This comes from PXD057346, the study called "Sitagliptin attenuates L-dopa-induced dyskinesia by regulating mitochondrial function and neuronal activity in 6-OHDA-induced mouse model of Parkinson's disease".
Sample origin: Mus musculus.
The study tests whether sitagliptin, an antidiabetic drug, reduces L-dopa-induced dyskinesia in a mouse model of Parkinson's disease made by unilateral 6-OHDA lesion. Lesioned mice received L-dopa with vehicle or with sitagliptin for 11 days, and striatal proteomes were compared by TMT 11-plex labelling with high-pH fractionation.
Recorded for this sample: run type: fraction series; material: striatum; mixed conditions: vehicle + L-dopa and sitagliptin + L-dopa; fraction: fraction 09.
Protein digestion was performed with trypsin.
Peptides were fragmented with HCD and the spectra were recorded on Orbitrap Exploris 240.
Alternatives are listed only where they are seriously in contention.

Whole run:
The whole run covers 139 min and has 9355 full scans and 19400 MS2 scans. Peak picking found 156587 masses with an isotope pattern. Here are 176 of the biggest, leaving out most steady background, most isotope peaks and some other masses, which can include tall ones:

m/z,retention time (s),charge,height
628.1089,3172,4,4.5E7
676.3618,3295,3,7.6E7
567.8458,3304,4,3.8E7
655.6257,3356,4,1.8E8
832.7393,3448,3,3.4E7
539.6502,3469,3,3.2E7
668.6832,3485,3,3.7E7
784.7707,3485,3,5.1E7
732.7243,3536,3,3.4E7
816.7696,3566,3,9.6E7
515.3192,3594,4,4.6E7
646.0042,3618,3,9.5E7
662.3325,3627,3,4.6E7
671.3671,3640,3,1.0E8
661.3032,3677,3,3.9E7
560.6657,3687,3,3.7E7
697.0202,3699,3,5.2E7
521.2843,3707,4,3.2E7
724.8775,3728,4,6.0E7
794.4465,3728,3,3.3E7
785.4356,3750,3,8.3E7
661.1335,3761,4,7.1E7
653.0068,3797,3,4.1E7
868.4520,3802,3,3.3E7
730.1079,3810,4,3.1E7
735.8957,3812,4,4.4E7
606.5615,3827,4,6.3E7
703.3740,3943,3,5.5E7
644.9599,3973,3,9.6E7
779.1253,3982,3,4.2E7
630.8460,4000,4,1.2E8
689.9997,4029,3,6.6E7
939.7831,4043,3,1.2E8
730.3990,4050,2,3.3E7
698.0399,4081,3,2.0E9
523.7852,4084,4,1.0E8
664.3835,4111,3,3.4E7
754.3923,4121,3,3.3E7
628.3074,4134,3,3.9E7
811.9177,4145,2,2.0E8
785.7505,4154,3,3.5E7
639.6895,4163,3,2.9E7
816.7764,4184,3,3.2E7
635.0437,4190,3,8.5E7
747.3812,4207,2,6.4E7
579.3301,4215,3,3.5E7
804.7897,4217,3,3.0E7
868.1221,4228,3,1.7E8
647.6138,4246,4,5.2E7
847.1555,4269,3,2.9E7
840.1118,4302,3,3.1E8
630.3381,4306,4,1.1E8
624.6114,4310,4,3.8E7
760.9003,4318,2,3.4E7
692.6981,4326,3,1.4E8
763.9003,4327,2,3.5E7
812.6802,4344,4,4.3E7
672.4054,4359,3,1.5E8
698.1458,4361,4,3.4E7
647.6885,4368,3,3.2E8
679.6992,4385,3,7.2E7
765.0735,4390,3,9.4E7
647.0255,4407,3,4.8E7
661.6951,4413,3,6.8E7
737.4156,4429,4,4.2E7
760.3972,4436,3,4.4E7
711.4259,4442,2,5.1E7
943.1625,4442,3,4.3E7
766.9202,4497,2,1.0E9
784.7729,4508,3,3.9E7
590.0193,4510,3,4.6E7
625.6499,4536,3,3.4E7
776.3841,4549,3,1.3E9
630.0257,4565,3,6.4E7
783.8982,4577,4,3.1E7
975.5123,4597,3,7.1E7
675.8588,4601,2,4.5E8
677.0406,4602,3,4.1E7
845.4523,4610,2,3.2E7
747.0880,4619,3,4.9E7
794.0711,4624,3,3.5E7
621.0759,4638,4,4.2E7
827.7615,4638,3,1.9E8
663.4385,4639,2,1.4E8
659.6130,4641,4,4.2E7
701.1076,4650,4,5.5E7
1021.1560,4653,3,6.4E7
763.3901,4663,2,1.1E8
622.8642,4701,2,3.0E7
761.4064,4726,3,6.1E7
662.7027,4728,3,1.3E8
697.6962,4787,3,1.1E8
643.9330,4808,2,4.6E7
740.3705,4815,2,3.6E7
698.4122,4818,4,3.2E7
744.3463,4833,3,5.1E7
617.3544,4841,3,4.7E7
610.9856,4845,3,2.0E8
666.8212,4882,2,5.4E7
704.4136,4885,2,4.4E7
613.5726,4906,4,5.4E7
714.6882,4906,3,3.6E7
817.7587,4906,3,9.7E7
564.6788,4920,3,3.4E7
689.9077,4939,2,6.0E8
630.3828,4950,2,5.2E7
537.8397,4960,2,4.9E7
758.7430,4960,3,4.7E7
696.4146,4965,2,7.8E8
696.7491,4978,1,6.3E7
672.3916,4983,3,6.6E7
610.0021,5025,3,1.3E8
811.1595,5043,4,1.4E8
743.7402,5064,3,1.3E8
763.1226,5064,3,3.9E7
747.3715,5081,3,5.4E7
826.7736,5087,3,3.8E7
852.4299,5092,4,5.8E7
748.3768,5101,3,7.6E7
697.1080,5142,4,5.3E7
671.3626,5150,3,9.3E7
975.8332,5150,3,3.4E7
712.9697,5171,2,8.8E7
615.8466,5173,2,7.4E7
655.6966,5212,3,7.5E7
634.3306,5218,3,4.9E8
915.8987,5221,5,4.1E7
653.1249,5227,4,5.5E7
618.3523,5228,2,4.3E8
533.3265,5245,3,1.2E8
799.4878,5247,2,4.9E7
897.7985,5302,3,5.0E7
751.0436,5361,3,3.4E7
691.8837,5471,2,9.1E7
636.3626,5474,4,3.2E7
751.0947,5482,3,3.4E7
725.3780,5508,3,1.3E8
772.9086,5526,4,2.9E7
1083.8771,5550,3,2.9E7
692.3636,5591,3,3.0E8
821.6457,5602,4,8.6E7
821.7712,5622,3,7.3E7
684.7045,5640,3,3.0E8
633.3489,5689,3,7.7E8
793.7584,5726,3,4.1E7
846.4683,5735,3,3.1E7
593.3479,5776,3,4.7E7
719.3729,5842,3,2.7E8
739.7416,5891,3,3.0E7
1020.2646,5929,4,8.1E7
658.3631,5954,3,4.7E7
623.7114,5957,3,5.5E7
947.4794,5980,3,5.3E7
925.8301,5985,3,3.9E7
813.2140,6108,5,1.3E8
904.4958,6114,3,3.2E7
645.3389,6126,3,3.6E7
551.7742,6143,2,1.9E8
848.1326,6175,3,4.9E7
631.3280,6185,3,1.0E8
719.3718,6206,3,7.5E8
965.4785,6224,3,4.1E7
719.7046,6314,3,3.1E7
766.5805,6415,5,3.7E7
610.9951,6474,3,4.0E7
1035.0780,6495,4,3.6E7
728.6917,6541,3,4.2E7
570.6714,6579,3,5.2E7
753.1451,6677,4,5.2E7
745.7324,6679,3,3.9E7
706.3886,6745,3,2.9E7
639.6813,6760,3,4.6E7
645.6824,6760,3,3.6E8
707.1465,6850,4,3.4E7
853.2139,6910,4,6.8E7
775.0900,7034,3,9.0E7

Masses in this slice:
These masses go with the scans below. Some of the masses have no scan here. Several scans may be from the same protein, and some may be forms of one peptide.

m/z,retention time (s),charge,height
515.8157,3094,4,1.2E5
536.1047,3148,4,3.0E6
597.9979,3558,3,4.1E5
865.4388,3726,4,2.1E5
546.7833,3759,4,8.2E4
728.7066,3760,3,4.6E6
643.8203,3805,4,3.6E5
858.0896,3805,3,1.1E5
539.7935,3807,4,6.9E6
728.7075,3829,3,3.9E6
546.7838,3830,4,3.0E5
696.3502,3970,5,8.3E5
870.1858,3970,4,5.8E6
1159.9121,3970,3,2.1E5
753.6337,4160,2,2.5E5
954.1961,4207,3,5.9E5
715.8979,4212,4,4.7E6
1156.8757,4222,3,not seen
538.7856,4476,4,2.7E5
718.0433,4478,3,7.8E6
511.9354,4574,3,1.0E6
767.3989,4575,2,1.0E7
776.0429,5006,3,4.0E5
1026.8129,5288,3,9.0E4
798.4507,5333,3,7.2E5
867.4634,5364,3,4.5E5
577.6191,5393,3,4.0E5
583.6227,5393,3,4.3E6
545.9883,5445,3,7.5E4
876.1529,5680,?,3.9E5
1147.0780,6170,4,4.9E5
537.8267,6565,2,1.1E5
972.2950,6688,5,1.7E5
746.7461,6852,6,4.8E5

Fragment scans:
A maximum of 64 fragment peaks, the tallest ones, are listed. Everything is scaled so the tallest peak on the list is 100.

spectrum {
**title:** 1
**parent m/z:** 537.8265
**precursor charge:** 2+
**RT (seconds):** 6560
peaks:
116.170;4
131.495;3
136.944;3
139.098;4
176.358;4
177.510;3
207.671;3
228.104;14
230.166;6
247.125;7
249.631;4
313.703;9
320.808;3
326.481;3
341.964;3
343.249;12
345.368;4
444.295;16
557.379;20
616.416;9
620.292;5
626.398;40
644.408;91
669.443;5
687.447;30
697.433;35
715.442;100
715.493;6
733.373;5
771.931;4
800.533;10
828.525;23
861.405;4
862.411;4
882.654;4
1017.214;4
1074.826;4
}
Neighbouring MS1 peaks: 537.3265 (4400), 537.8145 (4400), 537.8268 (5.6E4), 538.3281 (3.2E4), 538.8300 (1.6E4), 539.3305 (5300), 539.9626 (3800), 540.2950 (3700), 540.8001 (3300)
Fragment assignments:
230.17 → intact tag
247.13 → y2
343.25 → b1
444.30 → b2
557.38 → b3
616.42 → a4
626.40 → b4-18
644.41 → b4
687.45 → a5
697.43 → b5-18
715.44 → b5
800.53 → a6
828.53 → b6
Leading candidate: (tmt)-LTLSALLD
How sure: 80%
Close rivals: (tmt)-LTLSALID, probability 20%
From: Non-selective voltage-gated ion channel VDAC1 (Vdac1, Q60932) (or a close relative)

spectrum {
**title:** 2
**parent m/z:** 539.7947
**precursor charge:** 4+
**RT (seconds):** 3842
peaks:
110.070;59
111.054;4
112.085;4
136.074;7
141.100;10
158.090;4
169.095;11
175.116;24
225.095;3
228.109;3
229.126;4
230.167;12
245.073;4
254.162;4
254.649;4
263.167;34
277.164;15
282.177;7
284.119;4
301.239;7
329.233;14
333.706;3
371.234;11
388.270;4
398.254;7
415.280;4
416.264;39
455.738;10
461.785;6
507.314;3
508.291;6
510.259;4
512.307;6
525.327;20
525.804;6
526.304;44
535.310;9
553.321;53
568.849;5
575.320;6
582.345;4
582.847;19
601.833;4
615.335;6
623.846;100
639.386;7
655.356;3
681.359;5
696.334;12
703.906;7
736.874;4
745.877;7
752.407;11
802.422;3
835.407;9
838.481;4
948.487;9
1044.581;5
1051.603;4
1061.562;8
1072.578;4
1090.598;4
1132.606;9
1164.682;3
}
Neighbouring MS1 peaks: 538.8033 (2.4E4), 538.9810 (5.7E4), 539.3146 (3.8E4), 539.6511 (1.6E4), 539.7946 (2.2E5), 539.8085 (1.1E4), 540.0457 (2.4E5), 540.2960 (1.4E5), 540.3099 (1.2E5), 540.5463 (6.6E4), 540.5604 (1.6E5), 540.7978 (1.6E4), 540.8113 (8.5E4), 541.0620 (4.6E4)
Fragment assignments:
110.07 → Imm-H
112.09 → Imm-R-17
136.07 → Imm-Y
141.10 → PA-28 internal
158.09 → y1-17
169.10 → PA internal
175.12 → y1
225.10 → SH internal
229.13 → y2-17
230.17 → intact tag
245.07 → ED internal
277.16 → b3(2+)
282.18 → PAL internal
284.12 → DPA internal
301.24 → a1
329.23 → b1
333.71 → b4(2+)
388.27 → a2
398.25 → b2-18
416.26 → b2
455.74 → b6(2+)
510.26 → y4
525.33 → a3
535.31 → b3-18
553.32 → b3
575.32 → y9(2+)
615.34 → y10-17(2+)
623.85 → y10(2+)
681.36 → y11(2+)
696.33 → y5
736.87 → y12-18(2+)
745.88 → y12(2+)
802.42 → y13(2+)
835.41 → y6-17
948.49 → y7-17
1132.61 → y9-17
Leading candidate: (tmt)-VSHIEDPALIRWTYAR
How sure: 99%
From: NADH dehydrogenase [ubiquinone] 1 beta subcomplex subunit 4 (Ndufb4, Q9CQC7)

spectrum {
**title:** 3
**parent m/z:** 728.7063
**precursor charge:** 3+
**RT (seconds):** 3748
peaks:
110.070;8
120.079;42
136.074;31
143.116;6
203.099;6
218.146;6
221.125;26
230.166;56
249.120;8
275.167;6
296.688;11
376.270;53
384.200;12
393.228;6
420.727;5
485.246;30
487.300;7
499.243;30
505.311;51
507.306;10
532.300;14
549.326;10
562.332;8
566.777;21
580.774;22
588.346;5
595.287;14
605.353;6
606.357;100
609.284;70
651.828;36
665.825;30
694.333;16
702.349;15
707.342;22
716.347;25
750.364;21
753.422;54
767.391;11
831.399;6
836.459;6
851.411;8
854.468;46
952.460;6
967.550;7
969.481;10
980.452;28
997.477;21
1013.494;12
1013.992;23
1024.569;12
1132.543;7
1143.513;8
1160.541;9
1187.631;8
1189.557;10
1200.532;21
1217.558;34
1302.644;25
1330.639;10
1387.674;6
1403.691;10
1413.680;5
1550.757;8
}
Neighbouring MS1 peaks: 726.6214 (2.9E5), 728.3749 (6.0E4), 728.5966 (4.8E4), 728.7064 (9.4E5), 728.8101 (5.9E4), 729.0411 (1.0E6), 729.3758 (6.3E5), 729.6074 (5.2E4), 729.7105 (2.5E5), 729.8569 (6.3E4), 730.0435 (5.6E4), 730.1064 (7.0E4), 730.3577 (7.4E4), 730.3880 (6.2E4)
Fragment assignments:
120.08 → Imm-F
136.07 → Imm-Y
221.13 → TF-28 internal
230.17 → intact tag
249.12 → TF internal
275.17 → b2(2+)
376.27 → y1
384.20 → b3(2+)
393.23 → b1
487.30 → y2-18
499.24 → b5(2+)
505.31 → y2
532.30 → b2-17
549.33 → b2
580.77 → b6(2+)
588.35 → y3-18
606.36 → y3
609.28 → b7(2+)
665.83 → b8(2+)
707.34 → b9-18(2+)
716.35 → b9(2+)
750.36 → b3-17
753.42 → y4
767.39 → b3
831.40 → b11-18(2+)
836.46 → y5-18
851.41 → b4-17
854.47 → y5
967.55 → y6
969.48 → a5
980.45 → b5-17
997.48 → b5
1024.57 → y7
1132.54 → a6
1143.51 → b6-17
1160.54 → b6
1187.63 → y8
1200.53 → b7-17
1217.56 → b7
1302.64 → a8
1330.64 → b8
1413.68 → b9-18
Leading candidate: (tmt)-YRW(diox)TEYGLTFTEK(tmt)
How sure: 90%
From: Non-selective voltage-gated ion channel VDAC1 (Vdac1, Q60932)

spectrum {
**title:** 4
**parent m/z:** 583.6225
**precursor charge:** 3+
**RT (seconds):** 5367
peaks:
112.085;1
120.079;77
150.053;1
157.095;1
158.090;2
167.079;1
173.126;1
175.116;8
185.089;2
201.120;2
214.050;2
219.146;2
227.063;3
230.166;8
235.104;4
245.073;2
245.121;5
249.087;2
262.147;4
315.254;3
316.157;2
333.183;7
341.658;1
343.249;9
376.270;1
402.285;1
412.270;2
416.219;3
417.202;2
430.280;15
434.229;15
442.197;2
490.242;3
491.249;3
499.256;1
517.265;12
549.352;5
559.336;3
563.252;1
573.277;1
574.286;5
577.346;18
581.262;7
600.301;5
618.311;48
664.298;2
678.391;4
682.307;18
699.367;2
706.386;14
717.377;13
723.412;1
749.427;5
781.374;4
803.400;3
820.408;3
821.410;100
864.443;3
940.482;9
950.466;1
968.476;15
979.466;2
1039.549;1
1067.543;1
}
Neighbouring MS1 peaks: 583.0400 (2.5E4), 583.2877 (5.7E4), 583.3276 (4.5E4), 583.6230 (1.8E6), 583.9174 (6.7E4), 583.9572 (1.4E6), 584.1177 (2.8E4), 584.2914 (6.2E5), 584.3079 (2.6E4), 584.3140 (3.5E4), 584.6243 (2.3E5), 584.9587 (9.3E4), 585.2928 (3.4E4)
Fragment assignments:
112.09 → Imm-R-17
120.08 → Imm-F
158.09 → y1-17
173.13 → VT-28 internal
175.12 → y1
201.12 → VT internal
227.06 → ED-18 internal
230.17 → intact tag
235.10 → SF internal
245.07 → ED internal
245.12 → y2-17
249.09 → TM(ox) internal
262.15 → y2
315.25 → a1
316.16 → y3-17
333.18 → y3
341.66 → y6(2+)
343.25 → b1
402.29 → a2
412.27 → b2-18
416.22 → y4-18
417.20 → y4-17
430.28 → b2
434.23 → y4
517.27 → y5-64
549.35 → a3
559.34 → b3-18
563.25 → y5-18
577.35 → b3
581.26 → y5
618.31 → y6-64
664.30 → y6-18
678.39 → a4
682.31 → y6
706.39 → b4
717.38 → y7-64
781.37 → y7
803.40 → b5-18
821.41 → b5
864.44 → y8-64
940.48 → a6
950.47 → b6-18
968.48 → b6
979.47 → y9-64
1039.55 → a7
1067.54 → b7
Leading candidate: (tmt)-LSFEDFVTM(ox)TASR
How sure: 99%
From: Peflin (Pef1, Q8BFY6)

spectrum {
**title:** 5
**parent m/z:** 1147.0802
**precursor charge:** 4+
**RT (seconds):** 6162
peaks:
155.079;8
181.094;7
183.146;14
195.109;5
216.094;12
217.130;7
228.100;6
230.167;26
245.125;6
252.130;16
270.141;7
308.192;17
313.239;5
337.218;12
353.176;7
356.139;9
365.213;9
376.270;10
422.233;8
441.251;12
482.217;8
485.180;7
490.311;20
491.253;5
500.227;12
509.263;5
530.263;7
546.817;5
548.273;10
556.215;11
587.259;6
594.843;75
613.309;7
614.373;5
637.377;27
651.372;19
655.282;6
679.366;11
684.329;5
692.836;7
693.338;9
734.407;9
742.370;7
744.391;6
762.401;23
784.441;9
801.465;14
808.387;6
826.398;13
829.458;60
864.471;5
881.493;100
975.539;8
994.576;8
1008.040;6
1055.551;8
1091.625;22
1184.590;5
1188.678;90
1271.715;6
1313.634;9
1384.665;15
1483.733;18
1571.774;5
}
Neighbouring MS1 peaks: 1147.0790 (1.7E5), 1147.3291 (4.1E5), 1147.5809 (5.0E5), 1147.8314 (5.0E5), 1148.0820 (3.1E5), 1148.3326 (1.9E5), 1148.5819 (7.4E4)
Fragment assignments:
155.08 → PG internal
195.11 → PP internal
216.09 → b2
217.13 → PF-28 internal
230.17 → intact tag
245.13 → PF internal
252.13 → PGP internal
270.14 → PTA internal
308.19 → PPL internal
356.14 → PEE internal
365.21 → IPGP internal
376.27 → y1
422.23 → PGPLG internal
441.25 → y5(2+)
485.18 → PEEE internal
490.31 → y2
500.23 → PTATE internal
509.26 → PGPLGS internal
556.22 → PEEEA internal
594.84 → y8(2+)
613.31 → PTATEI internal
614.37 → QQK(tmt) internal
637.38 → y3
655.28 → PEEEAV internal
684.33 → b10-17(2+)
692.84 → b10(2+)
693.34 → b10(2+) 13C
742.37 → b11(2+)
784.44 → y4
801.47 → a5
829.46 → b5
864.47 → y5-17
881.49 → y5
994.58 → y6
1055.55 → b7
1091.63 → y7
1184.59 → b8
1188.68 → y8
1271.72 → y9-64
1313.63 → b9
1384.67 → b10
1483.73 → b11
Leading candidate: SQQQK(tmt)PEEEAVSSSQSPTATEIPGPLGSGLM(ox)PPLPFFNK(tmt)
How sure: 60%
Close rivals: SQQQK(tmt)PEEEAVSSSQSPTATEIP(ox)GPLGSGLMPPLPFFNK(tmt), probability 25%; anything else, probability 15%
From: Reticulon-1 (Rtn1, Q8K0T0)

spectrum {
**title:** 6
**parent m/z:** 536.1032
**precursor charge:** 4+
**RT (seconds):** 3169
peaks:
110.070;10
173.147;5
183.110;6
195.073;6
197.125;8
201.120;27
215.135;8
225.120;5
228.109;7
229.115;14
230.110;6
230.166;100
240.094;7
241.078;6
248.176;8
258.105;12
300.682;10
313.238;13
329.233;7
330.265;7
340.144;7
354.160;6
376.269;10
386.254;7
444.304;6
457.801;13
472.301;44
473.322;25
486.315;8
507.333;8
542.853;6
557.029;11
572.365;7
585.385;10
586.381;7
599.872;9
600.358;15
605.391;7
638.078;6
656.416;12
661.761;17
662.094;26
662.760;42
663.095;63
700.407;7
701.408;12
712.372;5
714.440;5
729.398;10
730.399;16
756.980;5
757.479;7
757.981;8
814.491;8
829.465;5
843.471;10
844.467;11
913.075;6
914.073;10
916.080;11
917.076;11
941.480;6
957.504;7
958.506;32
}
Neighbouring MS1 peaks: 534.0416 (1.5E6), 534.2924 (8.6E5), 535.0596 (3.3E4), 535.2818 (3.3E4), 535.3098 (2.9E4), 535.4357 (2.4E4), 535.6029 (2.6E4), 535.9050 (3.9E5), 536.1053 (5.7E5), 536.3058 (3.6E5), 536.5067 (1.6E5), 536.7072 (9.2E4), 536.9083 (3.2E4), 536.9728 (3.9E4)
Fragment assignments:
230.17 → intact tag
329.23 → b1
376.27 → y1
457.80 → b4(2+)
473.32 → y2
507.33 → b5(2+)
542.85 → b6(2+)
557.03 → b9(3+)
599.87 → b7(2+)
656.42 → b8(2+)
Leading candidate: (tmt)-VVK(tmt)EVANLK(tmt)PK(tmt)
How sure: 90%
From: Transcription elongation factor SPT5 (Supt5h, O55201)

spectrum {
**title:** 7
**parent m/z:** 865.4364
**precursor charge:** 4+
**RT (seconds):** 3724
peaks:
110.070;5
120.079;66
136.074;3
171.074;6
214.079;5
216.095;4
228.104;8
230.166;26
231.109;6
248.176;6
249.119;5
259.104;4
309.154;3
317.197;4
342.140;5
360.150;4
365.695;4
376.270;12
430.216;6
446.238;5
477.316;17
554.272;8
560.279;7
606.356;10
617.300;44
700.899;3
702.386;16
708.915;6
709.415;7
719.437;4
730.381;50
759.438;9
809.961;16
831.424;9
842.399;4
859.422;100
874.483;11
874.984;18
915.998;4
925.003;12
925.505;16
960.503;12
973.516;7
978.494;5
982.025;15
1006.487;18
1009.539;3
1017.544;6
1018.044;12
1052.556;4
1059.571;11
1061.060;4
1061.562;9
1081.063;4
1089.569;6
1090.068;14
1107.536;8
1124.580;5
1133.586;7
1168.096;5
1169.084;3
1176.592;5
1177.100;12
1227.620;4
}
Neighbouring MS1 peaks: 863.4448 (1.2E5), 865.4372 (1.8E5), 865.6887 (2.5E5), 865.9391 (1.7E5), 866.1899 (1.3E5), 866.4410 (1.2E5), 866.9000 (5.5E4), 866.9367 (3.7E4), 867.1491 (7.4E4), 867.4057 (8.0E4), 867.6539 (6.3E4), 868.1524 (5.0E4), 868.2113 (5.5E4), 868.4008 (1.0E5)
Fragment assignments:
120.08 → Imm-F
216.10 → NT internal
230.17 → intact tag
231.11 → FT-18 internal
249.12 → FT internal
317.20 → b1
376.27 → y1
446.24 → b2
477.32 → y2
560.28 → b3
606.36 → y3
617.30 → b4
702.39 → a5
708.92 → y9(2+)
709.42 → y9(2+) 13C
719.44 → y4
730.38 → b5
759.44 → y10(2+)
809.96 → y11(2+)
831.42 → a6
842.40 → b6-17
859.42 → b6
874.48 → y12(2+)
874.98 → y12(2+) 13C
916.00 → y13-18(2+)
925.00 → y13(2+)
925.51 → y13(2+) 13C
960.50 → y7
973.52 → y14-17(2+)
978.49 → a7
982.03 → y14(2+)
1006.49 → b7
1017.54 → y15(2+)
1018.04 → y15(2+) 13C
1059.57 → y8
1061.06 → y16(2+)
1061.56 → y16(2+) 13C
1081.06 → y17-17(2+)
1089.57 → y17(2+)
1090.07 → y17(2+) 13C
1107.54 → b8
1124.58 → y18-17(2+)
1168.10 → y19-17(2+)
1176.59 → y19(2+)
1177.10 → y19(2+) 13C
Leading candidate: (tmt)-SENGLEFTSSGSANTETTK(tmt)VN(-nh3)GSLETK(tmt)
How sure: 70%
Close rivals: anything else, probability 30%
From: Non-selective voltage-gated ion channel VDAC1 (Vdac1, Q60932), if the peptide is right

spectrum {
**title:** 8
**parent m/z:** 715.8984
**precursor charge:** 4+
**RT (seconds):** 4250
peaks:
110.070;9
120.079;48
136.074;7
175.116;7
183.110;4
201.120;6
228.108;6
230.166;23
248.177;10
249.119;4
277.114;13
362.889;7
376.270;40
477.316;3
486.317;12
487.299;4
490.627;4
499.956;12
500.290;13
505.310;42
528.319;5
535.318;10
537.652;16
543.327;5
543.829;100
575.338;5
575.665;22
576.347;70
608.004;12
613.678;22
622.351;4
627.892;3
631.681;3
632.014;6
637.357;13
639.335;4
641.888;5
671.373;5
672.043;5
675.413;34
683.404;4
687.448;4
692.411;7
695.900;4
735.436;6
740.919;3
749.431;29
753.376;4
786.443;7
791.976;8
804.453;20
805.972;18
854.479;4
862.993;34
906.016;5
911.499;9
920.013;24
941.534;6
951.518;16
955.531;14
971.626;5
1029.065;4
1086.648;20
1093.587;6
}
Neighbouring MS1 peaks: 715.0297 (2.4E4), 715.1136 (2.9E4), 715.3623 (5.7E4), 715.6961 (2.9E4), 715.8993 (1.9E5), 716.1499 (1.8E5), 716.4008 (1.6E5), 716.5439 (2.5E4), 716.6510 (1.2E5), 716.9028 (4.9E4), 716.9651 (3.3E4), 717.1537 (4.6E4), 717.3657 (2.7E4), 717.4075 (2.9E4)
Fragment assignments:
120.08 → Imm-F
183.11 → VT-18 internal
201.12 → VT internal
230.17 → intact tag
249.12 → FE-28 internal
277.11 → FE internal
362.89 → b5(3+)
376.27 → y1
486.32 → b4(2+)
487.30 → y2-18
499.96 → b9(3+)
500.29 → b9(3+) 13C
505.31 → y2
535.32 → b5-17(2+)
537.65 → b10(3+)
543.83 → b5(2+)
575.67 → b11(3+)
576.35 → y3
613.68 → b12(3+)
637.36 → b13(3+)
639.34 → PVTNLN internal
641.89 → b7(2+)
675.41 → y4
683.40 → b8-18(2+)
692.41 → b8(2+)
740.92 → b9-17(2+)
749.43 → b9(2+)
786.44 → y5-18
804.45 → y5
805.97 → b10(2+)
854.48 → b11-17(2+)
862.99 → b11(2+)
911.50 → b12-17(2+)
920.01 → b12(2+)
951.52 → y6
955.53 → b13(2+)
971.63 → b4
1029.07 → b14(2+)
1086.65 → b5
1093.59 → b15(2+)
Leading candidate: (tmt)-LRK(tmt)DDPVTNLNNAFEVAEK(tmt)
How sure: 99%
From: Alpha-actinin-4 (Actn4, P57780)

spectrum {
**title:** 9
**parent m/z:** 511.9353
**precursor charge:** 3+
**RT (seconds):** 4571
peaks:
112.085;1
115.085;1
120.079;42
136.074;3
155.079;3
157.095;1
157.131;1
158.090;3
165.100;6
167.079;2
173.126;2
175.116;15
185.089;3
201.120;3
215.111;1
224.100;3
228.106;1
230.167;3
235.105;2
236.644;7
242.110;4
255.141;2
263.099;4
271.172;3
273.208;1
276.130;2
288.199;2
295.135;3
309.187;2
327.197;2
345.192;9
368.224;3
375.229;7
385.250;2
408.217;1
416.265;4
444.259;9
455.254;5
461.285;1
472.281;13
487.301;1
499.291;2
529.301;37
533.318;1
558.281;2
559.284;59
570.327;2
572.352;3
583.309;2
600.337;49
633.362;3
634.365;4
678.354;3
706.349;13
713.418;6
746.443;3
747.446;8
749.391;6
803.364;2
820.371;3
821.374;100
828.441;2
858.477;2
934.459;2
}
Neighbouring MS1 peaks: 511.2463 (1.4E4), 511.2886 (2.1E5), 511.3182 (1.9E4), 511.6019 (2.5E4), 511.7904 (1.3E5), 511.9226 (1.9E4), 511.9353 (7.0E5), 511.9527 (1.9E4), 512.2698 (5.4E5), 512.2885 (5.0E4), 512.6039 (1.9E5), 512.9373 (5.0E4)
Fragment assignments:
112.09 → Imm-R-17
120.08 → Imm-F
155.08 → GP internal
157.10 → PS-28 internal
158.09 → y1-17
167.08 → PS-18 internal
173.13 → SI-28 internal
175.12 → y1
185.09 → PS internal
201.12 → SI internal
224.10 → GPS-18 internal
230.17 → intact tag
235.11 → DF-28 internal
236.64 → y4(2+)
242.11 → GPS internal
263.10 → DF internal
271.17 → y2-17
288.20 → y2
345.19 → b1
375.23 → y3
416.27 → a2
444.26 → b2
455.25 → y4-17
472.28 → y4
529.30 → y5
559.28 → b3
583.31 → y6-17
600.34 → y6
678.35 → a4
706.35 → b4
713.42 → y7
803.36 → b5-18
821.37 → b5
828.44 → y8
934.46 → b6
Leading candidate: (tmt)-DVDFDIAGPSIR
How sure: 99%
From: Non-selective voltage-gated ion channel VDAC1 (Vdac1, Q60932)

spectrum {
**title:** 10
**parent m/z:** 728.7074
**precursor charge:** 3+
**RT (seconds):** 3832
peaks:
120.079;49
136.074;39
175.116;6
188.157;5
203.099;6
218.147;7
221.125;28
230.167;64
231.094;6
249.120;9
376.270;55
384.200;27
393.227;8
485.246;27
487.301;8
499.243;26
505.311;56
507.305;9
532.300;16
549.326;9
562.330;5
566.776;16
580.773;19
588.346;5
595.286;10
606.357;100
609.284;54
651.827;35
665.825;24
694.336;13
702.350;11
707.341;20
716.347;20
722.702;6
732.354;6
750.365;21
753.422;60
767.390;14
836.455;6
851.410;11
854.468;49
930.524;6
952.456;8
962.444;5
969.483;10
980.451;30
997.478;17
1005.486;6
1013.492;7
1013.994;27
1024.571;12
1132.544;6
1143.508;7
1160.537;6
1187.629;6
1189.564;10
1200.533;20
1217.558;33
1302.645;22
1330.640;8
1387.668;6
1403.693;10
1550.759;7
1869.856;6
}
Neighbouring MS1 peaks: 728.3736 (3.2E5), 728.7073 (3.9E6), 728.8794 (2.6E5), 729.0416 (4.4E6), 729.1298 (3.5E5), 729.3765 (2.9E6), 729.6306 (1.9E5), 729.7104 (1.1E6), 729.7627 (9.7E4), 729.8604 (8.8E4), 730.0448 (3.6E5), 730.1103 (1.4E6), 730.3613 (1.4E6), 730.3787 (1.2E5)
The same precursor as scan 3. Shared peaks include scan 3's b9(2+), y1, y2, y3, y4, y5, y7 and y8.
Fragment assignments:
120.08 → Imm-F
136.07 → Imm-Y
203.10 → TE-28 internal
221.13 → TF-28 internal
230.17 → intact tag
231.09 → TE internal
249.12 → TF internal
376.27 → y1
384.20 → b3(2+)
393.23 → b1
487.30 → y2-18
499.24 → b5(2+)
505.31 → y2
532.30 → b2-17
549.33 → b2
580.77 → b6(2+)
588.35 → y3-18
606.36 → y3
609.28 → b7(2+)
665.83 → b8(2+)
707.34 → b9-18(2+)
716.35 → b9(2+)
722.70 → p-18(3+)
750.37 → b3-17
753.42 → y4
767.39 → b3
836.46 → y5-18
851.41 → b4-17
854.47 → y5
969.48 → a5
980.45 → b5-17
997.48 → b5
1024.57 → y7
1132.54 → a6
1143.51 → b6-17
1160.54 → b6
1187.63 → y8
1189.56 → a7
1200.53 → b7-17
1217.56 → b7
1302.65 → a8
1330.64 → b8
Leading candidate: (tmt)-YRW(diox)TEYGLTFTEK(tmt)
How sure: 90%
From: Non-selective voltage-gated ion channel VDAC1 (Vdac1, Q60932)

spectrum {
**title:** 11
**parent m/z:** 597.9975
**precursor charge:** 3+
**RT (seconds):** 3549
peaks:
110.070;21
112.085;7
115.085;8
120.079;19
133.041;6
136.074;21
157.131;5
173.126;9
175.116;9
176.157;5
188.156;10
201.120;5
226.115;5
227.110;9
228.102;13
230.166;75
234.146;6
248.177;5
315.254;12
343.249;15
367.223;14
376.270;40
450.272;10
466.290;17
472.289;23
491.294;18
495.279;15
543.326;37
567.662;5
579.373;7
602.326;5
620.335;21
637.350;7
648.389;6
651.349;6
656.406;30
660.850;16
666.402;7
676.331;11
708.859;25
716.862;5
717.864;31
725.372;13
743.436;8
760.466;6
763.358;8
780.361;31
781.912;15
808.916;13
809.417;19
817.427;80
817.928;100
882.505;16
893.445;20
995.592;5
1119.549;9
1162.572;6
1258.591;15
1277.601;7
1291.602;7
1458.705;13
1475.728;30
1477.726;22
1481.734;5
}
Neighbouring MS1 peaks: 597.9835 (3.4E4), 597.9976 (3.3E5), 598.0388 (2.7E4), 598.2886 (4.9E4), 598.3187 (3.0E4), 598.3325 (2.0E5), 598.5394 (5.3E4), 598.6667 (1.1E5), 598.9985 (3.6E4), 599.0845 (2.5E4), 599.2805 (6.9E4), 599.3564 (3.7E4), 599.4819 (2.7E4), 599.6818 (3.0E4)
Fragment assignments:
112.09 → Imm-R-17
133.04 → Imm-C(cam)
230.17 → intact tag
315.25 → a1
343.25 → b1
376.27 → y1
450.27 → b6(2+)
472.29 → b2
491.29 → y2
543.33 → b3
602.33 → y3-18
620.34 → y3
651.35 → b9(2+)
656.41 → b4
660.85 → y9(2+)
708.86 → b10(2+)
716.86 → y10-17(2+)
725.37 → y10(2+)
743.44 → b5
780.36 → y4
882.51 → b6-17
893.45 → y5
995.59 → b7-17
1119.55 → y7-17
Leading candidate: (tmt)-LEAISRLC(cam)EDK(tmt)
How sure: 99%
From: Cyclin-Y (Ccny, Q8BGU5) (or a close relative)

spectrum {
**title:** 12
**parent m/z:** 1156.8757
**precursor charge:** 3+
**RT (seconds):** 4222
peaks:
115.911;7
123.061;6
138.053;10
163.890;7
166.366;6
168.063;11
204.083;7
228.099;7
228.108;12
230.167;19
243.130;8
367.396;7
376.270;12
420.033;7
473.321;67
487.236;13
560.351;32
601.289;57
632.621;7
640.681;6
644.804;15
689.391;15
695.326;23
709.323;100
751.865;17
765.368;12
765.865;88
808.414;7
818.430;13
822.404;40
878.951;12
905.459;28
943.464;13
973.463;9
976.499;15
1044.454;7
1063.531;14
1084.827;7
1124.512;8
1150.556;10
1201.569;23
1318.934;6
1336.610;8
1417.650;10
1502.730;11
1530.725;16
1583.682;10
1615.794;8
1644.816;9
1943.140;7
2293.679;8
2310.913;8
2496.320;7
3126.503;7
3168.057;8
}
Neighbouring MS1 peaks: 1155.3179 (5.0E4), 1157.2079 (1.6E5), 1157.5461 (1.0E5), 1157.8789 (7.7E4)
Fragment assignments:
230.17 → intact tag
243.13 → EL internal
376.27 → y1
473.32 → y2
487.24 → b6(2+)
560.35 → y3
601.29 → b8(2+)
644.80 → b9(2+)
689.39 → y4
709.32 → b10(2+)
765.87 → b11(2+)
818.43 → y5
822.40 → b12(2+)
878.95 → b13(2+)
905.46 → y6
943.46 → b14(2+)
973.46 → b6
976.50 → y7
1063.53 → y8
1124.51 → b17(2+)
1150.56 → y9
1201.57 → b8
1336.61 → y11
1417.65 → b10
1502.73 → a11
1530.73 → b11
1583.68 → y13
Leading candidate: (tmt)-EEREAELDSELIIESC(cam)DASSASEESPK(tmt)
How sure: 99%
From: Reticulon-1 (Rtn1, Q8K0T0)

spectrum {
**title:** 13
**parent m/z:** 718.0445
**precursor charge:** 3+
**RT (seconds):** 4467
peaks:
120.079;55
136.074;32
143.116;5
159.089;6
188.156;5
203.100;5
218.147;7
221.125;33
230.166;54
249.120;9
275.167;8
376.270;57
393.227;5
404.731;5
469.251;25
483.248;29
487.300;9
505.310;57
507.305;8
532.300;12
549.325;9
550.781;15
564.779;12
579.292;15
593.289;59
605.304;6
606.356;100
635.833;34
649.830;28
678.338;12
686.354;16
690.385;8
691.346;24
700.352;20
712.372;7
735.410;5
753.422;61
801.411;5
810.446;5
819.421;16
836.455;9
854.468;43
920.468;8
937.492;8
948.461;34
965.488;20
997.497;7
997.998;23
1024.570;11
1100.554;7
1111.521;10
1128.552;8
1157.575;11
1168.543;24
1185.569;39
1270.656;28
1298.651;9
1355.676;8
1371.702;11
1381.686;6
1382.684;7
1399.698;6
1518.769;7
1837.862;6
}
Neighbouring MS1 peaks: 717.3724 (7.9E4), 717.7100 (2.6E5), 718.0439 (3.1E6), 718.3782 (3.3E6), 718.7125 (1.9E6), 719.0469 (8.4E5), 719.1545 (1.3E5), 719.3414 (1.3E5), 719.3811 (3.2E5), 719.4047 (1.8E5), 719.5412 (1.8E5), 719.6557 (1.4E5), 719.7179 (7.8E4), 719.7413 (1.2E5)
Against scan 3, the neutral mass is about 31.99 Da lighter. The peaks in common include scan 3's b2, b2(2+), y1, y2, y3, y4, y5 and y7. Moved by the same mass, divided by the ion's charge: that scan's b3 to 735.41, b5 to 965.49, b5(2+) to 483.25, b6 to 1128.55, b6(2+) to 564.78.
Fragment assignments:
120.08 → Imm-F
136.07 → Imm-Y
159.09 → Imm-W
221.13 → TF-28 internal
230.17 → intact tag
249.12 → TF internal
275.17 → b2(2+)
376.27 → y1
393.23 → b1
483.25 → b5(2+)
487.30 → y2-18
505.31 → y2
532.30 → b2-17
549.33 → b2
564.78 → b6(2+)
593.29 → b7(2+)
606.36 → y3
649.83 → b8(2+)
691.35 → b9-18(2+)
700.35 → b9(2+)
712.37 → p-17(3+)
735.41 → b3
753.42 → y4
819.42 → b4-17
836.46 → b4
854.47 → y5
937.49 → a5
948.46 → b5-17
965.49 → b5
1024.57 → y7
1100.55 → a6
1111.52 → b6-17
1128.55 → b6
1157.58 → a7
1168.54 → b7-17
1185.57 → b7
1270.66 → a8
1298.65 → b8
1371.70 → a9
1381.69 → b9-18
1382.68 → b9-17
1399.70 → b9
Leading candidate: (tmt)-YRWTEYGLTFTEK(tmt)
How sure: 99%
From: Non-selective voltage-gated ion channel VDAC1 (Vdac1, Q60932)

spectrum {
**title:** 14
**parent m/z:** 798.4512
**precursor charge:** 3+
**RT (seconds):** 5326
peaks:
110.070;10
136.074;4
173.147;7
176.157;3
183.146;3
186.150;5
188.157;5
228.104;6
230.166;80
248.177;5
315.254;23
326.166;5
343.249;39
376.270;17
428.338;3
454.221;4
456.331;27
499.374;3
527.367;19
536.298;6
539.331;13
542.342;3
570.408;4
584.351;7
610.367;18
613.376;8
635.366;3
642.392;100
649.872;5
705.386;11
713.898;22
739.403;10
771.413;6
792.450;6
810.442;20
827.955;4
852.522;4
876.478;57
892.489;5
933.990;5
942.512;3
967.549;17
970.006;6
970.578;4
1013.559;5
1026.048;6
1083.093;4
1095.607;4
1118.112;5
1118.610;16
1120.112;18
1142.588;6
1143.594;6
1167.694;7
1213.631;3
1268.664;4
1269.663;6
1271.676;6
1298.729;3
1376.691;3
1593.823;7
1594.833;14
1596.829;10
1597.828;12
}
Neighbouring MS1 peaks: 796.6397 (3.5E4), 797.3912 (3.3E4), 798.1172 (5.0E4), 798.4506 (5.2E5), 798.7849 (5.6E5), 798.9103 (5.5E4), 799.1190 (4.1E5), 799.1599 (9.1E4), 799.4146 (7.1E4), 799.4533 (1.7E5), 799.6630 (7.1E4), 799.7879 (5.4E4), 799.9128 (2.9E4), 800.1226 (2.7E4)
Fragment assignments:
136.07 → Imm-Y
230.17 → intact tag
315.25 → a1
326.17 → DPL internal
343.25 → b1
376.27 → y1
428.34 → a2
454.22 → PLDQ internal
456.33 → b2
499.37 → a3
527.37 → b3
539.33 → y2
584.35 → y6(2+)
610.37 → y3
642.39 → b4
649.87 → y7(2+)
705.39 → y8-17(2+)
713.90 → y8(2+)
739.40 → y4
771.41 → y9(2+)
792.45 → b10(2+)
810.44 → y5
827.96 → y10(2+)
852.52 → b6
876.48 → y11(2+)
892.49 → b12(2+)
933.99 → y12(2+)
942.51 → PLDQMK(tmt) internal
967.55 → b7
1026.05 → y14(2+)
1095.61 → b8
1167.69 → y6
1298.73 → y7
Leading candidate: (tmt)-ILADPLDQMK(tmt)AEAYK(tmt)
How sure: 99%
From: Reticulon-1 (Rtn1, Q8K0T0)

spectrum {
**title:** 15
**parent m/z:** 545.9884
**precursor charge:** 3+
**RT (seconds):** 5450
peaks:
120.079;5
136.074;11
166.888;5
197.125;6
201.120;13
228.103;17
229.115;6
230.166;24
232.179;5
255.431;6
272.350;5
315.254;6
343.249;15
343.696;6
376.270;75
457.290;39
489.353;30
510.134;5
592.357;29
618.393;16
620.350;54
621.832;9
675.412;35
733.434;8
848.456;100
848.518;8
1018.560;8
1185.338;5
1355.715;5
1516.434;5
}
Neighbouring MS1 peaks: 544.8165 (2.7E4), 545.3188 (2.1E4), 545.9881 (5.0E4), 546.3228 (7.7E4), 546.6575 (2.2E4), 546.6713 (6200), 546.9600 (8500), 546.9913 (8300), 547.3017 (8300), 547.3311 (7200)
Fragment assignments:
136.07 → Imm-Y
201.12 → LD-28 internal
229.12 → LD internal
230.17 → intact tag
315.25 → a1
343.25 → b1
376.27 → y1
457.29 → b2
489.35 → y2
592.36 → a3
618.39 → y3
620.35 → b3
675.41 → y4
733.43 → b4
848.46 → b5
1018.56 → b7
Leading candidate: (tmt)-LNYLDIGEIK(tmt)
How sure: 99%
From: Doublecortin domain-containing protein 2 (Dcdc2, Q5DU00)

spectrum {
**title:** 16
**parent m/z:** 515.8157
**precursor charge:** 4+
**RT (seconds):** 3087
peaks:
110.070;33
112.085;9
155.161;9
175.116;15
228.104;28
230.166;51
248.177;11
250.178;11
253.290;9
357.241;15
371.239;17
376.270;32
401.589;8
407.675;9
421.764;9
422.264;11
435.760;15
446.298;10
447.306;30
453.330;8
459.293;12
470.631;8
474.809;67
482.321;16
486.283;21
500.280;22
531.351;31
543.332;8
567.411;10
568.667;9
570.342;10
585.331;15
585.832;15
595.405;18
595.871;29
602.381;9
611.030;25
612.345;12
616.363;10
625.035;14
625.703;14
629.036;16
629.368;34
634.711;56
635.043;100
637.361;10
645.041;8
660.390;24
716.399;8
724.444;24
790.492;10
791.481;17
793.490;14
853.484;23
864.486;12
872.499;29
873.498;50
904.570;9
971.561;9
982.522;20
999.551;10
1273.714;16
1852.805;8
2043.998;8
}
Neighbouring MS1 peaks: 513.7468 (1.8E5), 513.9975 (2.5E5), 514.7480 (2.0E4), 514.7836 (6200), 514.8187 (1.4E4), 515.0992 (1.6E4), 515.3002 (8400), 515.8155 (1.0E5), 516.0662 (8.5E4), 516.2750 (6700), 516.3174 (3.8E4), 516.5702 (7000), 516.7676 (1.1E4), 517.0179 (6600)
Fragment assignments:
112.09 → Imm-R-17
230.17 → intact tag
250.18 → b2(2+)
371.24 → b4(2+)
376.27 → y1
435.76 → b5(2+)
474.81 → y4(2+)
482.32 → b2-17
500.28 → b6(2+)
531.35 → y5(2+)
595.41 → b3-17
595.87 → y6(2+)
660.39 → y7(2+)
716.40 → y8-17(2+)
724.44 → b4-17
853.48 → b5-17
971.56 → a6
982.52 → b6-17
999.55 → b6
Leading candidate: (tmt)-RLIEEQ(deam)LTNK(tmt)K(tmt)
How sure: 99%
From: Protein FAM193A (Fam193a, Q3UMC7)

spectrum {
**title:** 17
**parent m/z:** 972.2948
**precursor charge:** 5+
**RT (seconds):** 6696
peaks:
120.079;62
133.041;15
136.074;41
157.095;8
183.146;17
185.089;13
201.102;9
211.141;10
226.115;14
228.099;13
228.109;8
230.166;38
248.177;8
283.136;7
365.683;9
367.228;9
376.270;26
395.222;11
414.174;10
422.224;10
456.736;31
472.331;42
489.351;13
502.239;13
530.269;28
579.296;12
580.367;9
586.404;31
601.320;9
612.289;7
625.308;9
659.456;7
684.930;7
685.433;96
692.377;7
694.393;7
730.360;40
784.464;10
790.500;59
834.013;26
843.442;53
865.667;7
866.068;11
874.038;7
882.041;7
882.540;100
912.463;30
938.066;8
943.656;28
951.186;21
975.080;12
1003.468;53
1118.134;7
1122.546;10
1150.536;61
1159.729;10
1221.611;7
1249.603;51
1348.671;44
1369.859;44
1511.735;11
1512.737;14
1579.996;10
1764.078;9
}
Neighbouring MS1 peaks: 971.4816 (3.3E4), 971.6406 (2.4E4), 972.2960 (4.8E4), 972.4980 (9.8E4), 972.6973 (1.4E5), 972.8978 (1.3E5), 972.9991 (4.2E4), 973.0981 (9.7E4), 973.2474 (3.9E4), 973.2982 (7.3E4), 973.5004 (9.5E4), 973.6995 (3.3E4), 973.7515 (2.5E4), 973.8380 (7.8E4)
Fragment assignments:
120.08 → Imm-F
133.04 → Imm-C(cam)
136.07 → Imm-Y
157.10 → PS-28 internal
183.15 → PL-28 internal
185.09 → PS internal
211.14 → PL internal
226.12 → PQ internal
230.17 → intact tag
283.14 → PQG internal
376.27 → y1
395.22 → PSPL internal
414.17 → PMGQ internal
472.33 → y4(2+)
489.35 → y2
580.37 → y6(2+)
586.40 → y3
601.32 → b3
612.29 → PQGSLE internal
685.43 → y8(2+)
730.36 → b4
784.46 → PITDK(tmt) internal
790.50 → y10(2+)
834.01 → y11(2+)
843.44 → b5
882.54 → y12(2+)
943.66 → y4
975.08 → y14(2+)
1003.47 → b6
1122.55 → a7
1150.54 → b7
1159.73 → y6
1221.61 → a8
1249.60 → b8
1348.67 → b9
1369.86 → y8
1511.74 → b10
1512.74 → b10 13C
1580.00 → y10
1764.08 → y12
Leading candidate: (tmt)-WGQELC(cam)FVVYPQGSLEEEENGPMGQPSPLPITDK(tmt)PLK(tmt)
How sure: 99%
From: Asc-type amino acid transporter 1 (Slc7a10, P63115)

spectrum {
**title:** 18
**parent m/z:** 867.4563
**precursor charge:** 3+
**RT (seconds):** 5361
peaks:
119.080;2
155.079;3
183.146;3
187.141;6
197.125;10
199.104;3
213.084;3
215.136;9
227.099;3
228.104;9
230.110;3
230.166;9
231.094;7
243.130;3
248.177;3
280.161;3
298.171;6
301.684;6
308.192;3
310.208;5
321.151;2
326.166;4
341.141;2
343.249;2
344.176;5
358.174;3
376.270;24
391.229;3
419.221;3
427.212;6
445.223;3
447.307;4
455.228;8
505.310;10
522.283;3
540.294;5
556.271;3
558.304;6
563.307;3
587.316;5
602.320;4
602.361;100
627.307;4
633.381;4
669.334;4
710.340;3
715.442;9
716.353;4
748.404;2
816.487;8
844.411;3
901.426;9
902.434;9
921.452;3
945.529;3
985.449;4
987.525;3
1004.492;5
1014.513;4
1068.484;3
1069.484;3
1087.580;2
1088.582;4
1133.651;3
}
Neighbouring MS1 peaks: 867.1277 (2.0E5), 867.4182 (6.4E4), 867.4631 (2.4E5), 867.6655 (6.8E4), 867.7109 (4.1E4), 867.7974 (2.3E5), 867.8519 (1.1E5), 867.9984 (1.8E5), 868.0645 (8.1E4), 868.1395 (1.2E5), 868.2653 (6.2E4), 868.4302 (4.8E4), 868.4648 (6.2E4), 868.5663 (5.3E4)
Fragment assignments:
187.14 → a2
197.13 → b2-18
199.10 → EP-28 internal
213.08 → TE-18 internal
215.14 → b2
227.10 → EP internal
230.11 → TQ internal
230.17 → intact tag
231.09 → TE internal
243.13 → EI internal
301.68 → y3(2+)
308.19 → PPL internal
310.21 → b3-18
326.17 → LTE-18 internal
344.18 → LTE internal
358.17 → PLM(ox) internal
376.27 → y1
445.22 → TLTE internal
455.23 → PPLM(ox) internal
505.31 → y2
540.29 → b5-18
556.27 → PPLM(ox)T internal
558.30 → b5
602.36 → y3
627.31 → PPLM(ox)TA internal
715.44 → y4
816.49 → y5
945.53 → y6
Leading candidate: ITLTEIEPPLM(ox)TATQETIPEK(tmt)
How sure: 85%
Close rivals: anything else, probability 15%
From: Reticulon-1 (Rtn1, Q8K0T0)

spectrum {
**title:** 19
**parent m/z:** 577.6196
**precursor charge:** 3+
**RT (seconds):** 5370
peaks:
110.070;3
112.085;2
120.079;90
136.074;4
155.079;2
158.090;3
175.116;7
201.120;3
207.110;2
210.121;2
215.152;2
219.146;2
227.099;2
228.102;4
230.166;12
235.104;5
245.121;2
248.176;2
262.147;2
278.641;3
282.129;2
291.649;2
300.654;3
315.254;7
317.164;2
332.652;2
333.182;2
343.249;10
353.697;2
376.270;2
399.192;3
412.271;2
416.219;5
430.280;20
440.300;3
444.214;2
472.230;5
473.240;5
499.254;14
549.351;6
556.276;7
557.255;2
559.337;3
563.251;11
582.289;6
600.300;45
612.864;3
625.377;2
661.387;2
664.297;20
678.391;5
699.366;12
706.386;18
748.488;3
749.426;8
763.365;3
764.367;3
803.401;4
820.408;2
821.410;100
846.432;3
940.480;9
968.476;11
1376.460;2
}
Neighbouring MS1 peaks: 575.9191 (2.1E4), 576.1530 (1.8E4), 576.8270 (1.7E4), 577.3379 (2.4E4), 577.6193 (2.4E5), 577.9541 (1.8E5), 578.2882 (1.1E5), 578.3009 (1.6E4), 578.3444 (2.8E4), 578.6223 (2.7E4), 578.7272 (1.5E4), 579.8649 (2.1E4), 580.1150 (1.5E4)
Fragment assignments: nothing assigned
Leading candidate: unassigned

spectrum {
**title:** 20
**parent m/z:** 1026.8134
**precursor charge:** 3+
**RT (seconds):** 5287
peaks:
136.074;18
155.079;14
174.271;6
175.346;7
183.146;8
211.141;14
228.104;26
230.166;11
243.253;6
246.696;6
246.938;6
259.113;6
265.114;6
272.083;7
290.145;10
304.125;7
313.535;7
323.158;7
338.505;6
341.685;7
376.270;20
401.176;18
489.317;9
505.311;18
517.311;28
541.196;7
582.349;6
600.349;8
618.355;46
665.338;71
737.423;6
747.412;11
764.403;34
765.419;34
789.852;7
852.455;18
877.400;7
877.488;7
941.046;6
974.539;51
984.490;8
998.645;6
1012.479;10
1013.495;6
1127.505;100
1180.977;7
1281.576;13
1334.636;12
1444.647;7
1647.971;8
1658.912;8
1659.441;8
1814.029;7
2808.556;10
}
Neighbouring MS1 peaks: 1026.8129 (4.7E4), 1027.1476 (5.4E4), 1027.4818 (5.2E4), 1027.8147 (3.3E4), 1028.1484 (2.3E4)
Fragment assignments:
136.07 → Imm-Y
155.08 → PG internal
183.15 → PL-28 internal
211.14 → PL internal
230.17 → intact tag
265.11 → YT internal
376.27 → y1
489.32 → a3
505.31 → y2
517.31 → b3
600.35 → b4-18
618.36 → b4
665.34 → y3
737.42 → a5
747.41 → b5-18
764.40 → y4
765.42 → b5
852.46 → b6
877.49 → y5
974.54 → y6
984.49 → a7
1012.48 → b7
1127.51 → b8
1281.58 → b10
1444.65 → b11
Leading candidate: (tmt)-STVTFSC(cam)DPGYTLSDDEPLVC(cam)EK(tmt)
How sure: 99%
From: CUB and sushi domain-containing protein 1 (Csmd1, Q923L3)

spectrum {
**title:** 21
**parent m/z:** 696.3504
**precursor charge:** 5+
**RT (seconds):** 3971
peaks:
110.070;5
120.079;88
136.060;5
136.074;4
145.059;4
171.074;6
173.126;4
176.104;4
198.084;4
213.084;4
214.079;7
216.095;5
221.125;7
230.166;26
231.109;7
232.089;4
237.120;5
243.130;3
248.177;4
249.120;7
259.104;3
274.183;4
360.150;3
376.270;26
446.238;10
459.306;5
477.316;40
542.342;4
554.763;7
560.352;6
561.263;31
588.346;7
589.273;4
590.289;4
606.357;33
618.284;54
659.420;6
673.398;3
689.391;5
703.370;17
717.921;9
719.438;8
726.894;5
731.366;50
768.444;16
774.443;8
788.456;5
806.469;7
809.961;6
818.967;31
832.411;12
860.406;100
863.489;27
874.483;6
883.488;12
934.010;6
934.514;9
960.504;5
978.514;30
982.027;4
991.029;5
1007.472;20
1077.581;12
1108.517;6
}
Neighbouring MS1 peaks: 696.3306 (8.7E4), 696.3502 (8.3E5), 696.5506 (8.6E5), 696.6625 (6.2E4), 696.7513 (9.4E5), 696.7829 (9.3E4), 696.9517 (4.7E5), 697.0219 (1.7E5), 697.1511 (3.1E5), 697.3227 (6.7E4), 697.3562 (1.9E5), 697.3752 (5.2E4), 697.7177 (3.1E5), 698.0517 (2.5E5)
Fragment assignments:
120.08 → Imm-F
145.06 → SG internal
198.08 → NT-18 internal
214.08 → SSG-18 internal
216.10 → NT internal
221.13 → FT-28 internal
230.17 → intact tag
231.11 → FT-18 internal
232.09 → SSG internal
243.13 → LE internal
249.12 → FT internal
376.27 → y1
446.24 → b2
459.31 → y2-18
477.32 → y2
542.34 → TTK(tmt)-18 internal
560.35 → TTK(tmt) internal
561.26 → b3
588.35 → y3-18
590.29 → a4
606.36 → y3
618.28 → b4
659.42 → TTK(tmt)V internal
673.40 → TK(tmt)VN(deam) internal
689.39 → ETTK(tmt) internal
703.37 → a5
717.92 → y9(2+)
719.44 → y4
731.37 → b5
768.44 → y10(2+)
788.46 → y5-18
806.47 → y5
809.96 → y11-18(2+)
818.97 → y11(2+)
832.41 → a6
860.41 → b6
863.49 → y6
874.48 → y12-18(2+)
883.49 → y12(2+)
934.01 → y13(2+)
934.51 → y13(2+) 13C
960.50 → y7-18
978.51 → y7
982.03 → y14-18(2+)
991.03 → y14(2+)
1007.47 → b7
1077.58 → y8
1108.52 → b8
Leading candidate: (tmt)-SEN(deam)GLEFTSSGSANTETTK(tmt)VN(deam)GSLETK(tmt)
How sure: 99%
From: Non-selective voltage-gated ion channel VDAC1 (Vdac1, Q60932)

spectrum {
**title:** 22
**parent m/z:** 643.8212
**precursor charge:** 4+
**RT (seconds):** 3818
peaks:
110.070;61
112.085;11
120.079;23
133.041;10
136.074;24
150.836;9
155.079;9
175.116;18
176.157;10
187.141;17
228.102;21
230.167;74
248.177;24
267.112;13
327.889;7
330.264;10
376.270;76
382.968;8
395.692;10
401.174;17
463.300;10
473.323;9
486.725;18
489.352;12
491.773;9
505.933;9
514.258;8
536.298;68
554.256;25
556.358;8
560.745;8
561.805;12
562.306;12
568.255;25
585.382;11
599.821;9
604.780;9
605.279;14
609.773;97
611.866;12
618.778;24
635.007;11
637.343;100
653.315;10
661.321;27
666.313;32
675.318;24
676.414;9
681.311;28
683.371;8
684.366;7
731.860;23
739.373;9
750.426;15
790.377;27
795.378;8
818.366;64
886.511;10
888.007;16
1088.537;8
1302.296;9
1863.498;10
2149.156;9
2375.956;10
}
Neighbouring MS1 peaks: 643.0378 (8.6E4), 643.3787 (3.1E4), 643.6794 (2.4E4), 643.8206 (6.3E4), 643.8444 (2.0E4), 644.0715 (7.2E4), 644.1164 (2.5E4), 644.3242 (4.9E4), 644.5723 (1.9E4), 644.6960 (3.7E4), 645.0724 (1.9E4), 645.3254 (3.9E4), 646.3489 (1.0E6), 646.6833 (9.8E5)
Fragment assignments:
110.07 → Imm-H
133.04 → Imm-C(cam)
136.07 → Imm-Y
155.08 → PG internal
230.17 → intact tag
376.27 → y1
401.17 → b4-17(2+)
486.73 → b6(2+)
536.30 → y2
568.26 → b7(2+)
609.77 → b8-18(2+)
618.78 → b8(2+)
637.34 → y3
653.32 → a3
666.31 → b9-18(2+)
675.32 → b9(2+)
681.31 → b3
731.86 → b10(2+)
750.43 → y4
790.38 → a4
795.38 → b12-17(2+)
818.37 → b4
Leading candidate: (tmt)-YQC(cam)HPGYTLLGSDTLTC(cam)K(tmt)
How sure: 99%
From: CUB and sushi domain-containing protein 1 (Csmd1, Q923L3)

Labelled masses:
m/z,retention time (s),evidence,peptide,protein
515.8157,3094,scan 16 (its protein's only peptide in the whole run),(tmt)-RLIEEQ(deam)LTNK(tmt)K(tmt),Fam193a (rests on one peptide)
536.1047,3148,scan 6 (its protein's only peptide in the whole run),(tmt)-VVK(tmt)EVANLK(tmt)PK(tmt),Supt5h (rests on one peptide)
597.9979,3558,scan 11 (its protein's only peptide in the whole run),(tmt)-LEAISRLC(cam)EDK(tmt),Ccny (or a close relative) (rests on one peptide)
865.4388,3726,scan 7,(tmt)-SENGLEFTSSGSANTETTK(tmt)VN(-nh3)GSLETK(tmt) (uncertain),"Vdac1, if the peptide is right"
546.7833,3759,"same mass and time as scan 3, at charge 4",(tmt)-YRW(diox)TEYGLTFTEK(tmt),Vdac1
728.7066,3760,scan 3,(tmt)-YRW(diox)TEYGLTFTEK(tmt),Vdac1
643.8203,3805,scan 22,(tmt)-YQC(cam)HPGYTLLGSDTLTC(cam)K(tmt),Csmd1
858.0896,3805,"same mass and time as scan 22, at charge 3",(tmt)-YQC(cam)HPGYTLLGSDTLTC(cam)K(tmt),Csmd1
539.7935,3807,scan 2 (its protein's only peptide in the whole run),(tmt)-VSHIEDPALIRWTYAR,Ndufb4 (rests on one peptide)
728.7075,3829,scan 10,(tmt)-YRW(diox)TEYGLTFTEK(tmt),Vdac1
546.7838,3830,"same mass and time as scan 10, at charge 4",(tmt)-YRW(diox)TEYGLTFTEK(tmt),Vdac1
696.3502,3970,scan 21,(tmt)-SEN(deam)GLEFTSSGSANTETTK(tmt)VN(deam)GSLETK(tmt),Vdac1
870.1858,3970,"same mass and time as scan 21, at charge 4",(tmt)-SEN(deam)GLEFTSSGSANTETTK(tmt)VN(deam)GSLETK(tmt),Vdac1
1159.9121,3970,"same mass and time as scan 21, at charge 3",(tmt)-SEN(deam)GLEFTSSGSANTETTK(tmt)VN(deam)GSLETK(tmt),Vdac1
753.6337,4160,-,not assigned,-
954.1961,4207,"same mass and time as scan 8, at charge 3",(tmt)-LRK(tmt)DDPVTNLNNAFEVAEK(tmt),Actn4
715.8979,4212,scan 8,(tmt)-LRK(tmt)DDPVTNLNNAFEVAEK(tmt),Actn4
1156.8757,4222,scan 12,(tmt)-EEREAELDSELIIESC(cam)DASSASEESPK(tmt),Rtn1
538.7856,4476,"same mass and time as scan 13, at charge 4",(tmt)-YRWTEYGLTFTEK(tmt),Vdac1
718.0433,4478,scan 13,(tmt)-YRWTEYGLTFTEK(tmt),Vdac1
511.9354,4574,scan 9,(tmt)-DVDFDIAGPSIR,Vdac1
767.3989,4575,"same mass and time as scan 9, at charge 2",(tmt)-DVDFDIAGPSIR,Vdac1
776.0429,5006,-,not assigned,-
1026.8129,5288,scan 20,(tmt)-STVTFSC(cam)DPGYTLSDDEPLVC(cam)EK(tmt),Csmd1
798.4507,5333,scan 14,(tmt)-ILADPLDQMK(tmt)AEAYK(tmt),Rtn1
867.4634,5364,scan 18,ITLTEIEPPLM(ox)TATQETIPEK(tmt),Rtn1
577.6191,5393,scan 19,not assigned,-
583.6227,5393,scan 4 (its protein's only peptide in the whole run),(tmt)-LSFEDFVTM(ox)TASR,Pef1 (rests on one peptide)
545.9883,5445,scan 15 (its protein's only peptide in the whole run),(tmt)-LNYLDIGEIK(tmt),Dcdc2 (rests on one peptide)
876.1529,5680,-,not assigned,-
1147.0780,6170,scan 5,SQQQK(tmt)PEEEAVSSSQSPTATEIPGPLGSGLM(ox)PPLPFFNK(tmt) (site uncertain),Rtn1
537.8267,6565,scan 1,(tmt)-LTLSALLD (I or L uncertain),Vdac1 (or a close relative)
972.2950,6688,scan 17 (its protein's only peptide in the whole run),(tmt)-WGQELC(cam)FVVYPQGSLEEEENGPMGQPSPLPITDK(tmt)PLK(tmt),Slc7a10 (rests on one peptide)
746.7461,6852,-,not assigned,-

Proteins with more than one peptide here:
- Scans 1, 3, 9, 10, 13 and 21: 4 peptides of Non-selective voltage-gated ion channel VDAC1 (Vdac1, Q60932). These scans cover residues 48-87, 141-152 and 270-277 of its 296 residues. 1 of the peptides could also come from a close relative. Scan 7 may belong here too.
- Scans 5, 12, 14 and 18: 4 peptides of Reticulon-1 (Rtn1, Q8K0T0). These scans cover residues 181-195, 283-303, 456-482 and 552-590 of its 780 residues.
- Scans 20 and 22: 2 peptides of CUB and sushi domain-containing protein 1 (Csmd1, Q923L3). These scans cover residues 893-915 and 2284-2301 of its 3564 residues.